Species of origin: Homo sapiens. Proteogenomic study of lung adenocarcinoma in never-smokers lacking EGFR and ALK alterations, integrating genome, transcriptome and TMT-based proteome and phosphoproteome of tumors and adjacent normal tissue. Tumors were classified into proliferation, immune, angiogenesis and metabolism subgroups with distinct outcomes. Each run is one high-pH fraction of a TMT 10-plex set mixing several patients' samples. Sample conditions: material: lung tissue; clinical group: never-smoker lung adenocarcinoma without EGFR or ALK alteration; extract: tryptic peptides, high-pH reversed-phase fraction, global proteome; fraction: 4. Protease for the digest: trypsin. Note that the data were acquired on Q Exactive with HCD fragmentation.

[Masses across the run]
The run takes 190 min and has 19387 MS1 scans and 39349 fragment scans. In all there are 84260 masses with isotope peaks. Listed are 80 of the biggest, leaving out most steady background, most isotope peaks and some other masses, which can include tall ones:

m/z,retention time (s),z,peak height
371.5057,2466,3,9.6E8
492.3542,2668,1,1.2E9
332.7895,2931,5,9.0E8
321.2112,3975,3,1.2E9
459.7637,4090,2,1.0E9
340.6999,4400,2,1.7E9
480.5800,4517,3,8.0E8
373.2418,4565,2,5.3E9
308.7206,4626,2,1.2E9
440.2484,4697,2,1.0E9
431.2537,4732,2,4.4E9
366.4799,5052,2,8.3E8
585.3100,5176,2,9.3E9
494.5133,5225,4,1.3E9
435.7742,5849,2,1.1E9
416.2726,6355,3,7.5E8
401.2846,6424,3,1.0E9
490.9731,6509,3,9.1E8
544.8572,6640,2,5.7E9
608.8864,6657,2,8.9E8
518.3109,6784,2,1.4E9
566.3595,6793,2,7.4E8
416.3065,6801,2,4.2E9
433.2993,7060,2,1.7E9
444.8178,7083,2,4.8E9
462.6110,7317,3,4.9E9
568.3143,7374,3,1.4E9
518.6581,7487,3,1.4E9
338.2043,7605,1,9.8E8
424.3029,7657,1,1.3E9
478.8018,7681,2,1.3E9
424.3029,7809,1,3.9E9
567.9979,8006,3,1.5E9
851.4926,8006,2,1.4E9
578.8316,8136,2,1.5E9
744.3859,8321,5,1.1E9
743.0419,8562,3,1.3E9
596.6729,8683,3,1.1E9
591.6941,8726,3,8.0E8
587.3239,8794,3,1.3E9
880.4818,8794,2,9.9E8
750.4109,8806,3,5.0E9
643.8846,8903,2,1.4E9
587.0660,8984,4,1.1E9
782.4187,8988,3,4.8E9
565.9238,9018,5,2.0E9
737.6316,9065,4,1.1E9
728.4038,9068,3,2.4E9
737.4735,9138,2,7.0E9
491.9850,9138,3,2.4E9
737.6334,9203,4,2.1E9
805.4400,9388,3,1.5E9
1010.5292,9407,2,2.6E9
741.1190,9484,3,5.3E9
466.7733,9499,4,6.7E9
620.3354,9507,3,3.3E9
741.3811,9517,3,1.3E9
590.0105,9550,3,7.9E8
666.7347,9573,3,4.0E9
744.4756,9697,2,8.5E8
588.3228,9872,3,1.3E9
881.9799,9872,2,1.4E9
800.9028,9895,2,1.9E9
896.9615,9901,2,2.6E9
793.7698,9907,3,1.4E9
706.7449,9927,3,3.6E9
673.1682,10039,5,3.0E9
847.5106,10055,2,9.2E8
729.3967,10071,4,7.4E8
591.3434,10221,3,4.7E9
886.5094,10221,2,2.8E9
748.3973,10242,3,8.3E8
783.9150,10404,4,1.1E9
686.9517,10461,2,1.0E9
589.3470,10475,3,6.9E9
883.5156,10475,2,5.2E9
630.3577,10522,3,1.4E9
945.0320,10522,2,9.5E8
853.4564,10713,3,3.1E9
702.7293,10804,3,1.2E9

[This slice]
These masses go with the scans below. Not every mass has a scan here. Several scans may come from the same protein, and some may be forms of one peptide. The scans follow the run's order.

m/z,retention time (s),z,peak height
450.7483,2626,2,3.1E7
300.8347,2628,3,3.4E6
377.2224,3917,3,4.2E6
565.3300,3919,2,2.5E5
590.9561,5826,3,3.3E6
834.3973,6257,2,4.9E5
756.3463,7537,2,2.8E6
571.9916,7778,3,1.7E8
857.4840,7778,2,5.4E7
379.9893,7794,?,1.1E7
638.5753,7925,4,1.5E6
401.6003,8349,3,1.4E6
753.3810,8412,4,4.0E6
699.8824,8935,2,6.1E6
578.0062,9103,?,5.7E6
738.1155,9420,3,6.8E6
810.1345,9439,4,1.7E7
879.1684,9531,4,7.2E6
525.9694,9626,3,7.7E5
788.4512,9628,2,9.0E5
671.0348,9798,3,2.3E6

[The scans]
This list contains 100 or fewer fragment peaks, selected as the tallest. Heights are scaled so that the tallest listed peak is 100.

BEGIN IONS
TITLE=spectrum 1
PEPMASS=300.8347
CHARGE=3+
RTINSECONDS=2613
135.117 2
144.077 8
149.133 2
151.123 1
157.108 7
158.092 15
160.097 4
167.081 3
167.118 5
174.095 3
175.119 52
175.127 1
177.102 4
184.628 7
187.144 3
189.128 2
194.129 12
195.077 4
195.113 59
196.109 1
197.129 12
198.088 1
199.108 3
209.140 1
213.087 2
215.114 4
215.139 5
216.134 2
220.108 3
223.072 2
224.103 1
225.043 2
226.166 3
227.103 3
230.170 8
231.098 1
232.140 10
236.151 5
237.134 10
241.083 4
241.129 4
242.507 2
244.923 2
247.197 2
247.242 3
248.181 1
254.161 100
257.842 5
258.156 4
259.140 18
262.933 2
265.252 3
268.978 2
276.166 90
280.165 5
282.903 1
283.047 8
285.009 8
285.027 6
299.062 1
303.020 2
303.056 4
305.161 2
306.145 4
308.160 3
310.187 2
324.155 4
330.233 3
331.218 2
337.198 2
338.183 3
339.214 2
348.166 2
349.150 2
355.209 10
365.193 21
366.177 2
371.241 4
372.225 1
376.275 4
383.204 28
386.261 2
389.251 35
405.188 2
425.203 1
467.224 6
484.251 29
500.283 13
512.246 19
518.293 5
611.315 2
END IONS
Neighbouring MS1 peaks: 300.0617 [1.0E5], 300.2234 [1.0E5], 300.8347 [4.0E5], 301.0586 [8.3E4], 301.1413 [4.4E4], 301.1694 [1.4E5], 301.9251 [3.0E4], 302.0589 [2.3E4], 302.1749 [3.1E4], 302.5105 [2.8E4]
Best hit: RPEEITR (prob. 98%)
Annotation:
m/z 175.119: y1
m/z 276.166: y2
m/z 389.251: y3
m/z 518.293: y4
m/z 254.161: b2
m/z 383.204: b3
m/z 512.246: b4
m/z 157.108: y1-H2O
m/z 158.092: y1-NH3
m/z 258.156: y2-H2O
m/z 259.140: y2-NH3
m/z 371.241: y3-H2O
m/z 372.225: y3-NH3
m/z 500.283: y4-H2O
m/z 236.151: b2-H2O
m/z 237.134: b2-NH3
m/z 365.193: b3-H2O
m/z 366.177: b3-NH3
m/z 226.166: a2
m/z 355.209: a3
m/z 484.251: a4
m/z 187.144: int(IT-CO)
m/z 197.129: int(IT-H2O)
m/z 199.108: int(PE-CO)
m/z 215.139: int(IT)
m/z 227.103: int(PE)

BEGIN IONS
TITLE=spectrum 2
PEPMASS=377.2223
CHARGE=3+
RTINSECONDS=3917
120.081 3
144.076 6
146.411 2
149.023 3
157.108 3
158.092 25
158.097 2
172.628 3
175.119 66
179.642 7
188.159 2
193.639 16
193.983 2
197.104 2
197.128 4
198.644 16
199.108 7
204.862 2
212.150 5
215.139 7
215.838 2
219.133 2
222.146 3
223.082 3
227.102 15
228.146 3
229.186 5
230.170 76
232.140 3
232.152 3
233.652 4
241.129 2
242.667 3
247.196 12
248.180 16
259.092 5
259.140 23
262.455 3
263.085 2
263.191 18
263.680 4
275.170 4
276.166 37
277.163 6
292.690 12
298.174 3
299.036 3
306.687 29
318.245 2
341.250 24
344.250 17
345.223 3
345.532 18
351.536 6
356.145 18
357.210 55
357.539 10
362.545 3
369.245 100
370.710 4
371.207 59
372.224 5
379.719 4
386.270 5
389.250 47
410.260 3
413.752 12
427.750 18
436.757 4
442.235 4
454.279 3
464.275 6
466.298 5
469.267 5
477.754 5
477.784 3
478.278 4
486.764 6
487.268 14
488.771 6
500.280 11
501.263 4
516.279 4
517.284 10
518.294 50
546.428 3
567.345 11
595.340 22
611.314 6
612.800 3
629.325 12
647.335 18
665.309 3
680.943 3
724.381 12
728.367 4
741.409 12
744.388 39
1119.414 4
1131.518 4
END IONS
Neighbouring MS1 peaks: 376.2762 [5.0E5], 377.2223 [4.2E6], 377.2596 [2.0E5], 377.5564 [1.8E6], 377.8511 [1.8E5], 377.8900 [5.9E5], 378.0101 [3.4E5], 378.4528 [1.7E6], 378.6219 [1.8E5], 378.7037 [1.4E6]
Relative to scan 1, the neutral mass is about 229.16 Da heavier. Shared peaks include scan 1's y1, y2, y3 and y4. Moved by the same mass: that scan's b4 to 741.409.
Best hit: [+229.1629]-RPEEITR (prob. 99%)
Annotation:
m/z 175.119: y1
m/z 276.166: y2
m/z 389.250: y3
m/z 518.294: y4
m/z 647.335: y5
m/z 744.388: y6
m/z 386.270: b1
m/z 193.639: b1^2
m/z 306.687: b3^2
m/z 741.409: b4
m/z 371.207: b4^2
m/z 427.750: b5^2
m/z 478.278: b6^2
m/z 157.108: y1-H2O
m/z 158.092: y1-NH3
m/z 259.140: y2-NH3
m/z 372.224: y3-NH3
m/z 500.280: y4-H2O
m/z 501.263: y4-NH3
m/z 629.325: y5-H2O
m/z 466.298: b2-NH3
m/z 233.652: b2-NH3^2
m/z 595.340: b3-NH3
m/z 298.174: b3-NH3^2
m/z 724.381: b4-NH3
m/z 469.267: b6-H2O^2
m/z 197.128: int(IT-H2O)
m/z 199.108: int(PE-CO)
m/z 215.139: int(IT)
m/z 227.102: int(PE)
m/z 259.092: int(EE)
m/z 356.145: int(PEE)
m/z 230.170: whole tag

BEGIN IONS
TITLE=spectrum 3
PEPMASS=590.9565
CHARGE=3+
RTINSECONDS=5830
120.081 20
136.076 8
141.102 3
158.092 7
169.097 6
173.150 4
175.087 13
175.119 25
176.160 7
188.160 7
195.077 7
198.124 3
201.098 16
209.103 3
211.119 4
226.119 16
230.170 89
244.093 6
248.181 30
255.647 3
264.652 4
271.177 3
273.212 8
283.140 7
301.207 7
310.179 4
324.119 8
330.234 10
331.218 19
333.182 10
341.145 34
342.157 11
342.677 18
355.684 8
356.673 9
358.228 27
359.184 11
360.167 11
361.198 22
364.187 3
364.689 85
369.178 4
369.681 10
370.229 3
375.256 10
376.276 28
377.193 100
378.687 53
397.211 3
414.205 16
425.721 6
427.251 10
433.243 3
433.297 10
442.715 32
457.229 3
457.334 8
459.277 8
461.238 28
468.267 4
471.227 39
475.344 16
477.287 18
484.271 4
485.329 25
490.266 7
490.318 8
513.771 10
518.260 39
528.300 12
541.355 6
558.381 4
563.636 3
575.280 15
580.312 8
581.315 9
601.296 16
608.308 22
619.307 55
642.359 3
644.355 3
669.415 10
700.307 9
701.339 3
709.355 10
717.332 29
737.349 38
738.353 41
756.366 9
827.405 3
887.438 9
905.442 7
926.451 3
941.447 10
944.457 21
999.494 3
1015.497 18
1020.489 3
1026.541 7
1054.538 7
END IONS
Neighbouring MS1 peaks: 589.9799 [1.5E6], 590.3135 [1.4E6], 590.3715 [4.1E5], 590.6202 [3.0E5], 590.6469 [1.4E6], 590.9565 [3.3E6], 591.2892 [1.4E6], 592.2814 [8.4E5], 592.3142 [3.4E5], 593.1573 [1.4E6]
Best hit: [+229.1629]-QC[+57.0215]THAGGLPQDW[+15.9949]R (prob. 75%)
Annotation:
m/z 175.119: y1
m/z 377.193: y2
m/z 717.332: y5
m/z 887.438: y7
m/z 944.457: y8
m/z 1015.497: y9
m/z 358.228: b1
m/z 518.260: b2
m/z 619.307: b3
m/z 756.366: b4
m/z 378.687: b4^2
m/z 827.405: b5
m/z 414.205: b5^2
m/z 442.715: b6^2
m/z 941.447: b7
m/z 471.227: b7^2
m/z 1054.538: b8
m/z 158.092: y1-NH3
m/z 359.184: y2-H2O
m/z 360.167: y2-NH3
m/z 700.307: y5-NH3
m/z 926.451: y8-H2O
m/z 601.296: b3-H2O
m/z 738.353: b4-H2O
m/z 369.681: b4-H2O^2
m/z 330.234: a1
m/z 490.266: a2
m/z 1026.541: a8
m/z 198.124: int(PQ-CO)
m/z 209.103: int(HA)
m/z 226.119: int(PQ)
m/z 244.093: int(QD)
m/z 341.145: int(PQD)
m/z 230.170: whole tag

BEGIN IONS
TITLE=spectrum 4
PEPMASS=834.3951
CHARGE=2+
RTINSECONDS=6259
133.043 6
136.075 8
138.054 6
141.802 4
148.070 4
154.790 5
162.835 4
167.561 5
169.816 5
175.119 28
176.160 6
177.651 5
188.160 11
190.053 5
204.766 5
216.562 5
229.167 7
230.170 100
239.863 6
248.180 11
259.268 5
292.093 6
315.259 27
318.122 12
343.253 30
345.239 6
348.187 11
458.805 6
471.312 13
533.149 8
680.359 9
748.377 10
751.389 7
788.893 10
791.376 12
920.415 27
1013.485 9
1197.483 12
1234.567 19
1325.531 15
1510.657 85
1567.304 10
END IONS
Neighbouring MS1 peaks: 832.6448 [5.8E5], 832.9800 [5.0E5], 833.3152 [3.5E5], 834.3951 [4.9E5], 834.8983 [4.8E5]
Best hit: [+229.1629]-IQC[+57.0215]C[+57.0215]ETVNVC[+57.0215]R (prob. 99%)
Annotation:
m/z 175.119: y1
m/z 748.377: y6
m/z 1197.483: y9
m/z 1325.531: y10
m/z 343.253: b1
m/z 471.312: b2
m/z 791.376: b4
m/z 920.415: b5
m/z 1234.567: b8
m/z 318.122: y2-NH3
m/z 315.259: a1
m/z 133.043: imm C(cam)
m/z 230.170: whole tag

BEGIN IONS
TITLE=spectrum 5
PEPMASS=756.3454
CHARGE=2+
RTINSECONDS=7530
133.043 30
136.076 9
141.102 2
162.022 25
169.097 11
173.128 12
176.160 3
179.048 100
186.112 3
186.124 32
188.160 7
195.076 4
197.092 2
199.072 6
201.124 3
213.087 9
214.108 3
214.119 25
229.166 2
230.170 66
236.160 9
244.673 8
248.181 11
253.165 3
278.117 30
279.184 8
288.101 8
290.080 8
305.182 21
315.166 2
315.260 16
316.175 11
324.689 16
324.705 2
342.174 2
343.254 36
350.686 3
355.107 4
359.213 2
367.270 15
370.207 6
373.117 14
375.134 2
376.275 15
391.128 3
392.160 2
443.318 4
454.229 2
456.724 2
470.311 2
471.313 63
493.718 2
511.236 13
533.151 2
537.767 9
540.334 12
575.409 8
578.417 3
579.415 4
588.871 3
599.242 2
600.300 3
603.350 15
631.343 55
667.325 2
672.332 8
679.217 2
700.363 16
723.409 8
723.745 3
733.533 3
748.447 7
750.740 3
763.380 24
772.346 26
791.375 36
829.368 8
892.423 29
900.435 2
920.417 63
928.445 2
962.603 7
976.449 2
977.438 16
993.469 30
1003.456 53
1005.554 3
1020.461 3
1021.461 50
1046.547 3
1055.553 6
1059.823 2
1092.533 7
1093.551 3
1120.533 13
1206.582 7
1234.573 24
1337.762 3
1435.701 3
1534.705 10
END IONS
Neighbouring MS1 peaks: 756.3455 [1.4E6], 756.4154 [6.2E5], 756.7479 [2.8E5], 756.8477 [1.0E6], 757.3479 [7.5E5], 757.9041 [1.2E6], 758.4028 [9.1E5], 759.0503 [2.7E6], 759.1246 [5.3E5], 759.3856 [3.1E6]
Against scan 4, this peptide measures about 156.10 Da lighter. The peaks in common include that scan's b1, b2, b4, b5 and b8.
Best hit: [+229.1629]-IQC[+57.0215]C[+57.0215]ETVNVC[+57.0215] (prob. 99%)
Annotation:
m/z 179.048: y1
m/z 278.117: y2
m/z 392.160: y3
m/z 343.254: b1
m/z 471.313: b2
m/z 631.343: b3
m/z 791.375: b4
m/z 920.417: b5
m/z 1021.461: b6
m/z 1120.533: b7
m/z 1234.573: b8
m/z 375.134: y3-NH3
m/z 1003.456: b6-H2O
m/z 315.260: a1
m/z 443.318: a2
m/z 603.350: a3
m/z 763.380: a4
m/z 892.423: a5
m/z 993.469: a6
m/z 1092.533: a7
m/z 1206.582: a8
m/z 173.128: int(TV-CO)
m/z 186.124: int(VN-CO)
m/z 201.124: int(TV)
m/z 214.119: int(VN)
m/z 290.080: int(C[+57.0215]E)
m/z 315.166: int(TVN)
m/z 373.117: int(C[+57.0215]ET-H2O)
m/z 391.128: int(C[+57.0215]ET)
m/z 133.043: imm C(cam)
m/z 230.170: whole tag

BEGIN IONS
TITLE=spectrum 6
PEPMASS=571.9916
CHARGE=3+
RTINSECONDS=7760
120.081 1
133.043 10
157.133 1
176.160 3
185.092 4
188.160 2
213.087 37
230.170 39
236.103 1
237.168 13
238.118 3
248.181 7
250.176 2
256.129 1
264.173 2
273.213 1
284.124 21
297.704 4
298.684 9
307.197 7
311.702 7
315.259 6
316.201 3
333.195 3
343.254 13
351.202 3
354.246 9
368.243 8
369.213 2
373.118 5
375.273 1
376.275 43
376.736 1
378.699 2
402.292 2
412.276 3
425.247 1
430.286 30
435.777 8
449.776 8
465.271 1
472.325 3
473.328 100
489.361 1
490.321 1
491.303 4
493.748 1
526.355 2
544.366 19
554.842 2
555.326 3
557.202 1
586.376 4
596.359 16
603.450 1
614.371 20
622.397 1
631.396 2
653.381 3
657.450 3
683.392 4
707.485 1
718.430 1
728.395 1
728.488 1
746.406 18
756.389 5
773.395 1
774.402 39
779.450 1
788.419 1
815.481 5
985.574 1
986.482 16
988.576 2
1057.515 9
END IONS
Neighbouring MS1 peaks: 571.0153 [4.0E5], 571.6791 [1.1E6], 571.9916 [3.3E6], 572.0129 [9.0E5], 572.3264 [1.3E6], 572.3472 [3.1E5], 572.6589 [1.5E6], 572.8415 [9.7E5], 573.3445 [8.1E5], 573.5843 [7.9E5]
Best hit: [+229.1629]-LSPSC[+57.0215]PDALAPK[+229.1629] (prob. 99%)
Annotation:
m/z 376.275: y1
m/z 473.328: y2
m/z 237.168: y2^2
m/z 544.366: y3
m/z 657.450: y4
m/z 728.488: y5
m/z 343.254: b1
m/z 430.286: b2
m/z 614.371: b4
m/z 774.402: b5
m/z 986.482: b7
m/z 1057.515: b8
m/z 526.355: y3-H2O
m/z 264.173: y3-NH3^2
m/z 412.276: b2-H2O
m/z 596.359: b4-H2O
m/z 756.389: b5-H2O
m/z 315.259: a1
m/z 402.292: a2
m/z 586.376: a4
m/z 746.406: a5
m/z 185.092: int(SP)
m/z 213.087: int(PD)
m/z 284.124: int(PDA)
m/z 373.118: int(C[+57.0215]PD)
m/z 557.202: int(PSC[+57.0215]PD)
m/z 133.043: imm C(cam)
m/z 230.170: whole tag

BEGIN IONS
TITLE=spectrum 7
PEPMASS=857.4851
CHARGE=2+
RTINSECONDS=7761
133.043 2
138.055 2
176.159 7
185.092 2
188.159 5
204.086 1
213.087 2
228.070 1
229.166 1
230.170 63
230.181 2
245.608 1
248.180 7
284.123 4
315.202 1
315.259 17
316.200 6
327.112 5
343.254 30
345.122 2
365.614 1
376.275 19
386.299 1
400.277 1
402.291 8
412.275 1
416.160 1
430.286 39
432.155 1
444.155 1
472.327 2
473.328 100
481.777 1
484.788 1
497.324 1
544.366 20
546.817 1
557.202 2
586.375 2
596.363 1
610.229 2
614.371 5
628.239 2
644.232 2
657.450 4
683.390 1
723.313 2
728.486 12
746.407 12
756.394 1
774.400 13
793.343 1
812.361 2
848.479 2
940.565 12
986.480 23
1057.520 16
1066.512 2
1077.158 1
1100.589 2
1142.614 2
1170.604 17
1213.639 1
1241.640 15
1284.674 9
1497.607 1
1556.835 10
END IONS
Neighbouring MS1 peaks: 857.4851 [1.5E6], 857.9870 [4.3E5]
Same neutral mass as scan 6, in a different charge state and at about the same time. The peaks in common include scan 6's b5, b7, b8, y1, y2, y3, y4 and y5.
Best hit: [+229.1629]-LSPSC[+57.0215]PDALAPK[+229.1629] (prob. 99%)
Annotation:
m/z 376.275: y1
m/z 473.328: y2
m/z 544.366: y3
m/z 657.450: y4
m/z 728.486: y5
m/z 940.565: y7
m/z 1100.589: y8
m/z 1284.674: y10
m/z 343.254: b1
m/z 430.286: b2
m/z 614.371: b4
m/z 774.400: b5
m/z 986.480: b7
m/z 1057.520: b8
m/z 1170.604: b9
m/z 1241.640: b10
m/z 412.275: b2-H2O
m/z 596.363: b4-H2O
m/z 756.394: b5-H2O
m/z 315.259: a1
m/z 402.291: a2
m/z 586.375: a4
m/z 746.407: a5
m/z 1142.614: a9
m/z 1213.639: a10
m/z 848.479: precursor-H2O^2
m/z 185.092: int(SP)
m/z 213.087: int(PD)
m/z 284.123: int(PDA)
m/z 327.112: int(PSC[+57.0215]-H2O)
m/z 345.122: int(PSC[+57.0215])
m/z 432.155: int(SPSC[+57.0215])
m/z 444.155: int(C[+57.0215]PDA)
m/z 557.202: int(PSC[+57.0215]PD)
m/z 628.239: int(PSC[+57.0215]PDA)
m/z 133.043: imm C(cam)
m/z 230.170: whole tag

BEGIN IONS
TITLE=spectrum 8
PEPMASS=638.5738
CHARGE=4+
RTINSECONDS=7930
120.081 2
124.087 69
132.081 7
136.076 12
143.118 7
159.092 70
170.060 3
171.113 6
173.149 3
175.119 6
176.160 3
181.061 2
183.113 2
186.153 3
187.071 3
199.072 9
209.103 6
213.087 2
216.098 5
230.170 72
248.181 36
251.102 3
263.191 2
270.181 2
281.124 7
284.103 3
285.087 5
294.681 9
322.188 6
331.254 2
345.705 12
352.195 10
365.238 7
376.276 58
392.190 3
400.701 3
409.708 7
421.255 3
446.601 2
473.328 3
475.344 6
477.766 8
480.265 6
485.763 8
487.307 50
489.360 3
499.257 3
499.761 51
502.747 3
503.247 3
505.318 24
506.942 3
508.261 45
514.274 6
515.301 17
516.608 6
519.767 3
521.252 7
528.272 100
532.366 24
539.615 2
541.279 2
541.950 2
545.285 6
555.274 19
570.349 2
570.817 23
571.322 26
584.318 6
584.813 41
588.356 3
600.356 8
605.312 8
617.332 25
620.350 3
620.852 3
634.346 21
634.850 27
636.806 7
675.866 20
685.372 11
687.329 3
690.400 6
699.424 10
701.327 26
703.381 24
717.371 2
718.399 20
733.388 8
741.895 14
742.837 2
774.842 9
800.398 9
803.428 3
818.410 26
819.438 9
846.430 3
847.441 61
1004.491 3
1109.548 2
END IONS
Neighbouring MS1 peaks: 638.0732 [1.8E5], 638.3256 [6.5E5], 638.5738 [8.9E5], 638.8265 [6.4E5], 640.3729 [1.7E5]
Best hit: [+229.1629]-RTGYESGEYEM[+15.9949]LGEGLGVK[+229.1629] isolated at M+2 (prob. 35%)
Annotation:
m/z 376.276: y1
m/z 475.344: y2
m/z 532.366: y3
m/z 1109.548: b8
m/z 555.274: b8^2
m/z 636.806: b9^2
m/z 701.327: b10^2
m/z 774.842: b11^2
m/z 136.076: imm Y
m/z 230.170: whole tag

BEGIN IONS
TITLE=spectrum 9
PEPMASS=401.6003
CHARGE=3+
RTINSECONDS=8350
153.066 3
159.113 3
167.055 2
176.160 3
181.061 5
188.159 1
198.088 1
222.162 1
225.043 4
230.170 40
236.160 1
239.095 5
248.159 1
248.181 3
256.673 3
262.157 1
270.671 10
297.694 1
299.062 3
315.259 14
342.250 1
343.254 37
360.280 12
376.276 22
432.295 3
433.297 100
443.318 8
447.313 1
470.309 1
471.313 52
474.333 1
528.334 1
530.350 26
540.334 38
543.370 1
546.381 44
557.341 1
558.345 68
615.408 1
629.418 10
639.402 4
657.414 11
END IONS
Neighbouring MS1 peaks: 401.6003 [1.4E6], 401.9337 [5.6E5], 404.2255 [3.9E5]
Best hit: [+229.1629]-LQSVLGK[+229.1629] (prob. 98%)
Annotation:
m/z 376.276: y1
m/z 433.297: y2
m/z 546.381: y3
m/z 343.254: b1
m/z 471.313: b2
m/z 558.345: b3
m/z 657.414: b4
m/z 540.334: b3-H2O
m/z 639.402: b4-H2O
m/z 315.259: a1
m/z 443.318: a2
m/z 530.350: a3
m/z 629.418: a4
m/z 230.170: whole tag

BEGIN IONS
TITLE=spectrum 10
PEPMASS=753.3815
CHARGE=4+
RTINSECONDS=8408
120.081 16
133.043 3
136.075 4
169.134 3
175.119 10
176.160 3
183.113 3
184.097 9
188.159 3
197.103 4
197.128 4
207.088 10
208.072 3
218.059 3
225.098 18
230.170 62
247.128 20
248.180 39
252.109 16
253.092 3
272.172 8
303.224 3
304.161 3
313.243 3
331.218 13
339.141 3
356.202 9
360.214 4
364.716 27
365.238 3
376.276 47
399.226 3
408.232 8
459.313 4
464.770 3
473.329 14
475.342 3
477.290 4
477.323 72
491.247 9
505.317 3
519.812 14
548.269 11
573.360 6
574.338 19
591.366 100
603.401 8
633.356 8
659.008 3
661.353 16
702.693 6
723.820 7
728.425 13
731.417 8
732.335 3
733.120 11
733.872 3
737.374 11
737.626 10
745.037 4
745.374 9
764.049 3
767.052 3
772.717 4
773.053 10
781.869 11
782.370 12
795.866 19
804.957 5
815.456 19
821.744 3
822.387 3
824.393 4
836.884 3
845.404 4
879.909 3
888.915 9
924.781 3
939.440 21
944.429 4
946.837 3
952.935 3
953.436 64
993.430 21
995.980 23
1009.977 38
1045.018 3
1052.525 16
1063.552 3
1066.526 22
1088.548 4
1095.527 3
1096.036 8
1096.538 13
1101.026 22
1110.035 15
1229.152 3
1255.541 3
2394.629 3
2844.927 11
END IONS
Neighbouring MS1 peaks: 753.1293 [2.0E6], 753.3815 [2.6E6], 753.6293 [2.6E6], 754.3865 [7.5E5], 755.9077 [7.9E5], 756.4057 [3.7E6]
Best hit: [+229.1629]-TC[+57.0215]GLC[+57.0215]GDFNGM[+15.9949]PVVSELLSHNTK[+229.1629] (prob. 90%)
Annotation:
m/z 376.276: y1
m/z 477.323: y2
m/z 591.366: y3
m/z 728.425: y4
m/z 364.716: y4^2
m/z 815.456: y5
m/z 408.232: y5^2
m/z 464.770: y6^2
m/z 821.744: y20^3
m/z 331.218: b1
m/z 491.247: b2
m/z 548.269: b3
m/z 661.353: b4
m/z 993.430: b7
m/z 459.313: y2-H2O
m/z 573.360: y3-H2O
m/z 574.338: y3-NH3
m/z 356.202: y4-NH3^2
m/z 399.226: y5-H2O^2
m/z 303.224: a1
m/z 633.356: a4
m/z 737.374: precursor-CH4SO^4
m/z 339.141: int(SHN)
m/z 120.081: imm F
m/z 133.043: imm C(cam)
m/z 230.170: whole tag
m/z 737.626: precursor-CH4SO^4 13C

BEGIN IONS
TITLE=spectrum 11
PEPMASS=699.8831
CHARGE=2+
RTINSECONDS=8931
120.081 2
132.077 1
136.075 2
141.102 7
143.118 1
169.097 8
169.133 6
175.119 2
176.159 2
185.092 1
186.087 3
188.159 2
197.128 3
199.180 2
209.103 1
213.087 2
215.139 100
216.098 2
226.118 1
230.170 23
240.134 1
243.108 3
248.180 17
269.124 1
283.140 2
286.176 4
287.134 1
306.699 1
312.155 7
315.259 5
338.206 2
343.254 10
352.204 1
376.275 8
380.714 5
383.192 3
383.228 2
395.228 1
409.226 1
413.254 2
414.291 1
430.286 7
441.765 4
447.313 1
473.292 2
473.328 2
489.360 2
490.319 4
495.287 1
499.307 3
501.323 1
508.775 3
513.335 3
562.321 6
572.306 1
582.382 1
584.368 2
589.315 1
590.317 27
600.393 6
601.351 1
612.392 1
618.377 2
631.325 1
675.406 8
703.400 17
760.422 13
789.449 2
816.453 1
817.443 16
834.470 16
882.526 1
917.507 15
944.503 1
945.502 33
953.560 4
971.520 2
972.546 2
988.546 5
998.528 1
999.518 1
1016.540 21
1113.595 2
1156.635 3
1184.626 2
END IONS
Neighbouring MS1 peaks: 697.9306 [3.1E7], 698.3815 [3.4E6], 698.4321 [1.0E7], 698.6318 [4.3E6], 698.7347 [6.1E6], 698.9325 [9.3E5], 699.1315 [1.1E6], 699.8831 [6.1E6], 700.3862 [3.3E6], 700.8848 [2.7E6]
Best hit: [+229.1629]-LSC[+57.0215]IGGQAPAPV (prob. 99%)
Annotation:
m/z 215.139: y2
m/z 286.176: y3
m/z 383.228: y4
m/z 343.254: b1
m/z 430.286: b2
m/z 590.317: b3
m/z 703.400: b4
m/z 760.422: b5
m/z 817.443: b6
m/z 945.502: b7
m/z 1016.540: b8
m/z 1113.595: b9
m/z 1184.626: b10
m/z 197.128: y2-H2O
m/z 572.306: b3-H2O
m/z 998.528: b8-H2O
m/z 999.518: b8-NH3
m/z 315.259: a1
m/z 562.321: a3
m/z 675.406: a4
m/z 789.449: a6
m/z 917.507: a7
m/z 988.546: a8
m/z 1156.635: a10
m/z 141.102: int(AP-CO)
m/z 169.097: int(AP)
m/z 186.087: int(GQ)
m/z 240.134: int(APA)
m/z 243.108: int(GGQ)
m/z 230.170: whole tag

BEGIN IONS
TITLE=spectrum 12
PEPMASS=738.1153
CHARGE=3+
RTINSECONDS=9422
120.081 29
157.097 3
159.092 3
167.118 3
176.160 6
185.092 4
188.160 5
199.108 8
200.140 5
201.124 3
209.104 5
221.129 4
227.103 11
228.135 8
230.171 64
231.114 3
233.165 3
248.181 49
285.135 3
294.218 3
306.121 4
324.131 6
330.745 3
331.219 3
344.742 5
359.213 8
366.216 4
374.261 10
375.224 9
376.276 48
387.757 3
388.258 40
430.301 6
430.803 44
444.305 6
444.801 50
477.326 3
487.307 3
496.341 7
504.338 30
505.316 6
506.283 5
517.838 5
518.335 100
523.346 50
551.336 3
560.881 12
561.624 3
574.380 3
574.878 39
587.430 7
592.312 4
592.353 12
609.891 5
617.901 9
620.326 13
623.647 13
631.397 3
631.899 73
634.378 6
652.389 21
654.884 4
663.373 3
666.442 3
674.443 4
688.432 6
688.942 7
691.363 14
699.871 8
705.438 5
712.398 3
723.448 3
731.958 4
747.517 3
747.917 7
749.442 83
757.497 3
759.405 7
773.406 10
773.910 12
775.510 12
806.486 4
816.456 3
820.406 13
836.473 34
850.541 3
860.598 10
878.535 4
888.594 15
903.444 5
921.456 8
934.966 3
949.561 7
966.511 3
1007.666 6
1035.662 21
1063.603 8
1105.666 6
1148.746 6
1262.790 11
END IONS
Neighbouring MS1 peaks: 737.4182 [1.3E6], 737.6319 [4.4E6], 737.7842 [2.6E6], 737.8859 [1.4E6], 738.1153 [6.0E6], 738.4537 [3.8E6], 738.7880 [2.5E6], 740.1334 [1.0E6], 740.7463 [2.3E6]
Best hit: [+229.1629]-K[+229.1629]TSIFINLSPEFK[+229.1629] isolated at M+1 (prob. 99%)
Annotation:
m/z 376.276: y1
m/z 523.346: y2
m/z 652.389: y3
m/z 749.442: y4
m/z 375.224: y4^2
m/z 836.473: y5
m/z 949.561: y6
m/z 1063.603: y7
m/z 587.430: b1
m/z 294.218: b1^2
m/z 344.742: b2^2
m/z 775.510: b3
m/z 388.258: b3^2
m/z 888.594: b4
m/z 444.801: b4^2
m/z 1035.662: b5
m/z 518.335: b5^2
m/z 1148.746: b6
m/z 574.878: b6^2
m/z 1262.790: b7
m/z 631.899: b7^2
m/z 731.958: b9^2
m/z 634.378: y3-H2O
m/z 366.216: y4-H2O^2
m/z 757.497: b3-H2O
m/z 723.448: b9-NH3^2
m/z 747.517: a3
m/z 860.598: a4
m/z 1007.666: a5
m/z 157.097: int(SP-CO)
m/z 185.092: int(SP)
m/z 199.108: int(PE-CO)
m/z 200.140: int(IN-CO)
m/z 201.124: int(SI)
m/z 227.103: int(PE)
m/z 228.135: int(IN)
m/z 120.081: imm F
m/z 230.171: whole tag

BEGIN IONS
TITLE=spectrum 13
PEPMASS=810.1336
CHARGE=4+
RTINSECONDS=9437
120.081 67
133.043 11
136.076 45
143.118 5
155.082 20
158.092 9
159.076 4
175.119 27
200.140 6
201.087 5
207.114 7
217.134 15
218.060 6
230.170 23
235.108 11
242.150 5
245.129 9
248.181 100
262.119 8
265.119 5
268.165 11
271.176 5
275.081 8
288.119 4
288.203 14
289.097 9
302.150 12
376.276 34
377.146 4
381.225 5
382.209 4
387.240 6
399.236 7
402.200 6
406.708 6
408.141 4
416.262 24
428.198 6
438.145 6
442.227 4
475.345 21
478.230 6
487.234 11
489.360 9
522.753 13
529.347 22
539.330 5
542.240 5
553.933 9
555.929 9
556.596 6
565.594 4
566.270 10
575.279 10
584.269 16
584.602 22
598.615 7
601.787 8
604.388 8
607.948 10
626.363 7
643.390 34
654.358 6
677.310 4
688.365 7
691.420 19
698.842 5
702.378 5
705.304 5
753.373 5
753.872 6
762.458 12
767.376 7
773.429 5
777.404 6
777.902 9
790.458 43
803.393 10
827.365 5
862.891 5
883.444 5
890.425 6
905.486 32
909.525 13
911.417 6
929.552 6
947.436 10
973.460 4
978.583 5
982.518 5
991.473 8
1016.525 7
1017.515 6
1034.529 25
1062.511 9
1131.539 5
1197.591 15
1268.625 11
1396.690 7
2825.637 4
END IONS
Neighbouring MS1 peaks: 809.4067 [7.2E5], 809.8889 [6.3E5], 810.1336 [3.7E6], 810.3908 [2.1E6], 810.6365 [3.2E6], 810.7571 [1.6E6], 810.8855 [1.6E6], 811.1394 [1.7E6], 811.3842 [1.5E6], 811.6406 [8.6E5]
Best hit: [+229.1629]-FPGLC[+57.0215]NYVFSEHC[+57.0215]GAAYEDFNIQLR isolated at M+1 (prob. 85%)
Annotation:
m/z 175.119: y1
m/z 288.203: y2
m/z 416.262: y3
m/z 529.347: y4
m/z 643.390: y5
m/z 790.458: y6
m/z 905.486: y7
m/z 1034.529: y8
m/z 1197.591: y9
m/z 1268.625: y10
m/z 1396.690: y12
m/z 698.842: y12^2
m/z 677.310: y22^4
m/z 158.092: y1-NH3
m/z 271.176: y2-NH3
m/z 399.236: y3-NH3
m/z 626.363: y5-NH3
m/z 773.429: y6-NH3
m/z 1016.525: y8-H2O
m/z 268.165: int(PGL)
m/z 289.097: int(C[+57.0215]GA)
m/z 377.146: int(DFN)
m/z 408.141: int(YED)
m/z 428.198: int(PGLC[+57.0215])
m/z 438.145: int(C[+57.0215]NY)
m/z 542.240: int(PGLC[+57.0215]N)
m/z 705.304: int(PGLC[+57.0215]NY)
m/z 120.081: imm F
m/z 133.043: imm C(cam)
m/z 136.076: imm Y
m/z 230.170: whole tag

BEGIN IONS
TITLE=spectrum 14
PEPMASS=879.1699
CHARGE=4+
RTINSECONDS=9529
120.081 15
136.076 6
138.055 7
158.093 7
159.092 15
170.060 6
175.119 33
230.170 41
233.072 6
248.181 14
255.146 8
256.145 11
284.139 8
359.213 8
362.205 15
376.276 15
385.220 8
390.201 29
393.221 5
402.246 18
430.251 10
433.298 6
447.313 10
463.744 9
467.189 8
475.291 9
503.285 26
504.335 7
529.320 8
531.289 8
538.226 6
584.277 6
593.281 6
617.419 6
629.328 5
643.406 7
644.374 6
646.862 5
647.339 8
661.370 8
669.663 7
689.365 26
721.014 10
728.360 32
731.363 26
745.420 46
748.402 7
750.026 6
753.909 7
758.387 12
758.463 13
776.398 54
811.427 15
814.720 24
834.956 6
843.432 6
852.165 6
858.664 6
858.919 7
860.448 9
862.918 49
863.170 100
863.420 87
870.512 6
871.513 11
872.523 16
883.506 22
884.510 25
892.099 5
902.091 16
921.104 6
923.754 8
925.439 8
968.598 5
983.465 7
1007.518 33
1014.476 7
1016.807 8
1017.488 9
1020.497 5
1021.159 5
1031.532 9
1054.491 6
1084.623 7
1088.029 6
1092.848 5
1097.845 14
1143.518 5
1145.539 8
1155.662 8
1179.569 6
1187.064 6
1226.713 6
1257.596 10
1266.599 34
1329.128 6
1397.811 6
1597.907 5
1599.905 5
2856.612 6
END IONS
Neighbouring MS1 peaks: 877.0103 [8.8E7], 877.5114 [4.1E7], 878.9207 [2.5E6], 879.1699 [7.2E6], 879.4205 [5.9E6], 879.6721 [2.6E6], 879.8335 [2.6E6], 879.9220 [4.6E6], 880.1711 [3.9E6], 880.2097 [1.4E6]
Best hit: [+229.1629]-C[+57.0215]LWSPWM[+15.9949]DVSRPGRGTDSGDFDTLENLR isolated at M+1 (prob. 70%); [+229.1629]-C[+57.0215]LWSPWMDVSRP[+15.9949]GRGTDSGDFDTLENLR isolated at M+1 (prob. 10%); [+229.1629]-C[+57.0215]LWSP[+15.9949]WMDVSRPGRGTDSGDFDTLENLR isolated at M+1 (prob. 10%); [+229.1629]-C[+57.0215]LWSPW[+15.9949]MDVSRPGRGTDSGDFDTLENLR isolated at M+1 (prob. 5%)
The site of the modification is ambiguous.
Annotation, taking the likeliest candidate:
m/z 175.119: y1
m/z 402.246: y3
m/z 531.289: y4
m/z 644.374: y5
m/z 745.420: y6
m/z 860.448: y7
m/z 1007.518: y8
m/z 1179.569: y10
m/z 1266.599: y11
m/z 925.439: y17^2
m/z 731.363: y20^3
m/z 390.201: b1
m/z 503.285: b2
m/z 689.365: b3
m/z 776.398: b4
m/z 158.093: y1-NH3
m/z 385.220: y3-NH3
m/z 1088.029: y20-NH3^2
m/z 1145.539: y21-NH3^2
m/z 758.387: b4-H2O
m/z 1257.596: b8-CH4SO
m/z 1187.064: b19-H2O^2
m/z 362.205: a1
m/z 475.291: a2
m/z 661.370: a3
m/z 748.402: a4
m/z 862.918: precursor-CH4SO^4
m/z 584.277: int(PGRGTD)
m/z 120.081: imm F
m/z 159.092: imm W
m/z 230.170: whole tag
m/z 863.170: precursor-CH4SO^4 13C
m/z 863.420: precursor-CH4SO^4 13C2

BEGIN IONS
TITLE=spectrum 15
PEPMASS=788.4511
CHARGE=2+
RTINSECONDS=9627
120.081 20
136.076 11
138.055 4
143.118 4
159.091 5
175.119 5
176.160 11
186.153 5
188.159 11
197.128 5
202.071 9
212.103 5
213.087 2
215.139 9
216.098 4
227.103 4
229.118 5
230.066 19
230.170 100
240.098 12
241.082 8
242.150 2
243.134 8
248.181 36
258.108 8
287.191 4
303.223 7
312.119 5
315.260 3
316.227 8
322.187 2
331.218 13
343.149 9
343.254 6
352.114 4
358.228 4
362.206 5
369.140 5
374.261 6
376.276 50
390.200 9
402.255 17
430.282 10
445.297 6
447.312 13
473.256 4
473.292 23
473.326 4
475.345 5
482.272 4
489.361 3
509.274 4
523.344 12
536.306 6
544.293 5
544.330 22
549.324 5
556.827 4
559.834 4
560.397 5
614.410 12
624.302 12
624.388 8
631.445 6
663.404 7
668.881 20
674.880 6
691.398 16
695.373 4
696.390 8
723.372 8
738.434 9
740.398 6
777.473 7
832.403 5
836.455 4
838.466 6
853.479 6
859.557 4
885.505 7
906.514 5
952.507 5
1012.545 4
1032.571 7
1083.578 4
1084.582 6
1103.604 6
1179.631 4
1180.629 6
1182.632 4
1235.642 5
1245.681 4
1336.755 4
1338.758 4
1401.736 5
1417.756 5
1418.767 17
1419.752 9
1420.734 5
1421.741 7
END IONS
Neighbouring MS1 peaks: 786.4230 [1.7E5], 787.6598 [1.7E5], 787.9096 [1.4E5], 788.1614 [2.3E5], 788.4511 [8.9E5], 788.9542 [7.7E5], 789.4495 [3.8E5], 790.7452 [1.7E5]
Best hit: [+229.1629]-TAAAFFNTFK[+229.1629] (prob. 99%)
Annotation:
m/z 376.276: y1
m/z 523.344: y2
m/z 624.388: y3
m/z 738.434: y4
m/z 885.505: y5
m/z 1032.571: y6
m/z 1103.604: y7
m/z 1245.681: y9
m/z 331.218: b1
m/z 402.255: b2
m/z 473.292: b3
m/z 544.330: b4
m/z 691.398: b5
m/z 838.466: b6
m/z 952.507: b7
m/z 303.223: a1
m/z 374.261: a2
m/z 445.297: a3
m/z 663.404: a5
m/z 120.081: imm F
m/z 230.170: whole tag

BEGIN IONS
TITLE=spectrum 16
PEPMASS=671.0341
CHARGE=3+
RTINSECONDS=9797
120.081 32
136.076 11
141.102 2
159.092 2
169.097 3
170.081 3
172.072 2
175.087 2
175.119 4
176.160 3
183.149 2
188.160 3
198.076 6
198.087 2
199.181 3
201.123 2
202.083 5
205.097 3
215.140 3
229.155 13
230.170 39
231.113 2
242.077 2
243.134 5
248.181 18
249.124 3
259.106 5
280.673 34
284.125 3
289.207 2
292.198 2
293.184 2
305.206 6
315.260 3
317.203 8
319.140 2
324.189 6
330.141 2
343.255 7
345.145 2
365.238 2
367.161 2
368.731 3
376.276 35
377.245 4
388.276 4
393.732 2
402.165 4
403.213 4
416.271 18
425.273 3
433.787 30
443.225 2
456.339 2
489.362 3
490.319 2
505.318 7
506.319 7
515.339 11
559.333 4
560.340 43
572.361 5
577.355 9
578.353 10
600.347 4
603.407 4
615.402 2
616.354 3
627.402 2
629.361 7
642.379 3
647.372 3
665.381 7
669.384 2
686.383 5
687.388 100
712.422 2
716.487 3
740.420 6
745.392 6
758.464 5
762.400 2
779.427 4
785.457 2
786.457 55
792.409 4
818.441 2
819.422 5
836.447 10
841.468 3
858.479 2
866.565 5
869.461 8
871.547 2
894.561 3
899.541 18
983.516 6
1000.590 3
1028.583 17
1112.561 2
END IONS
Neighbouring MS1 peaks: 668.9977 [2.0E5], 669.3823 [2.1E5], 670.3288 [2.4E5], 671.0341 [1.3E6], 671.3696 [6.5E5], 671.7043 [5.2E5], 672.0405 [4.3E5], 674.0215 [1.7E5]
Best hit: [+229.1629]-SVVGDVLEFGNSW[+15.9949]K[+229.1629] (prob. 90%)
Annotation:
m/z 376.276: y1
m/z 578.353: y2
m/z 665.381: y3
m/z 779.427: y4
m/z 836.447: y5
m/z 983.516: y6
m/z 1112.561: y7
m/z 317.203: b1
m/z 416.271: b2
m/z 515.339: b3
m/z 572.361: b4
m/z 687.388: b5
m/z 786.457: b6
m/z 899.541: b7
m/z 1028.583: b8
m/z 560.340: y2-H2O
m/z 647.372: y3-H2O
m/z 324.189: y3-H2O^2
m/z 762.400: y4-NH3
m/z 818.441: y5-H2O
m/z 819.422: y5-NH3
m/z 669.384: b5-H2O
m/z 289.207: a1
m/z 388.276: a2
m/z 758.464: a6
m/z 871.547: a7
m/z 1000.590: a8
m/z 172.072: int(GN)
m/z 202.083: int(NS)
m/z 205.097: int(FG)
m/z 215.140: int(LE-CO)
m/z 243.134: int(LE)
m/z 259.106: int(GNS)
m/z 319.140: int(FGN)
m/z 120.081: imm F
m/z 159.092: imm W
m/z 230.170: whole tag

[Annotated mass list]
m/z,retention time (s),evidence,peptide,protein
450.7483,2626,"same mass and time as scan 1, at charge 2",RPEEITR,MUC5AC
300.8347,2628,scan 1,RPEEITR,MUC5AC
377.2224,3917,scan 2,[+229.1629]-RPEEITR,MUC5AC
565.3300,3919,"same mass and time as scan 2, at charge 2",[+229.1629]-RPEEITR,MUC5AC
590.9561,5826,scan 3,[+229.1629]-QC[+57.0215]THAGGLPQDW[+15.9949]R (uncertain),"MUC5AC, if the peptide is right"
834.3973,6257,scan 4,[+229.1629]-IQC[+57.0215]C[+57.0215]ETVNVC[+57.0215]R,MUC5AC
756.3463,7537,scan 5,[+229.1629]-IQC[+57.0215]C[+57.0215]ETVNVC[+57.0215],MUC5AC
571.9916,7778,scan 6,[+229.1629]-LSPSC[+57.0215]PDALAPK[+229.1629],MUC5AC (or a close relative)
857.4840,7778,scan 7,[+229.1629]-LSPSC[+57.0215]PDALAPK[+229.1629],MUC5AC (or a close relative)
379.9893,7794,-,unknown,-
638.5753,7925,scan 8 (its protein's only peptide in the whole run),[+229.1629]-RTGYESGEYEM[+15.9949]LGEGLGVK[+229.1629] isolated at M+2 (only a guess),"DCTN2, if the peptide is right (rests on one peptide)"
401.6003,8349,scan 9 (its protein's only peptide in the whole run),[+229.1629]-LQSVLGK[+229.1629],DCTN2 (rests on one peptide)
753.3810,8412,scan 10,[+229.1629]-TC[+57.0215]GLC[+57.0215]GDFNGM[+15.9949]PVVSELLSHNTK[+229.1629],MUC5AC
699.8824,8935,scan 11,[+229.1629]-LSC[+57.0215]IGGQAPAPV,MUC5AC
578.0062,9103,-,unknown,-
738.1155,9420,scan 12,[+229.1629]-K[+229.1629]TSIFINLSPEFK[+229.1629] isolated at M+1,MUC5AC
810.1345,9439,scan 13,[+229.1629]-FPGLC[+57.0215]NYVFSEHC[+57.0215]GAAYEDFNIQLR isolated at M+1,MUC5AC
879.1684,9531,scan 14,[+229.1629]-C[+57.0215]LWSPWM[+15.9949]DVSRPGRGTDSGDFDTLENLR isolated at M+1 (site uncertain),MUC5AC
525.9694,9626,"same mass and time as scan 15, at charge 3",[+229.1629]-TAAAFFNTFK[+229.1629],MUC5AC
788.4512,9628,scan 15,[+229.1629]-TAAAFFNTFK[+229.1629],MUC5AC
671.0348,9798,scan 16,[+229.1629]-SVVGDVLEFGNSW[+15.9949]K[+229.1629],MUC5AC

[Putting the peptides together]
- Scans 1, 2, 4, 5, 6, 7, 10, 11, 12, 13, 14, 15 and 16: 11 peptides of Mucin-5AC (MUC5AC, P98088). These scans cover residues 99-123, 207-229, 592-601, 790-801, 1017-1029, 1053-1078, 1387-1414, 1668-1678 and 1783-1789 of its 5654 residues. 1 of the peptides could also come from a close relative. Scan 3 may belong here too.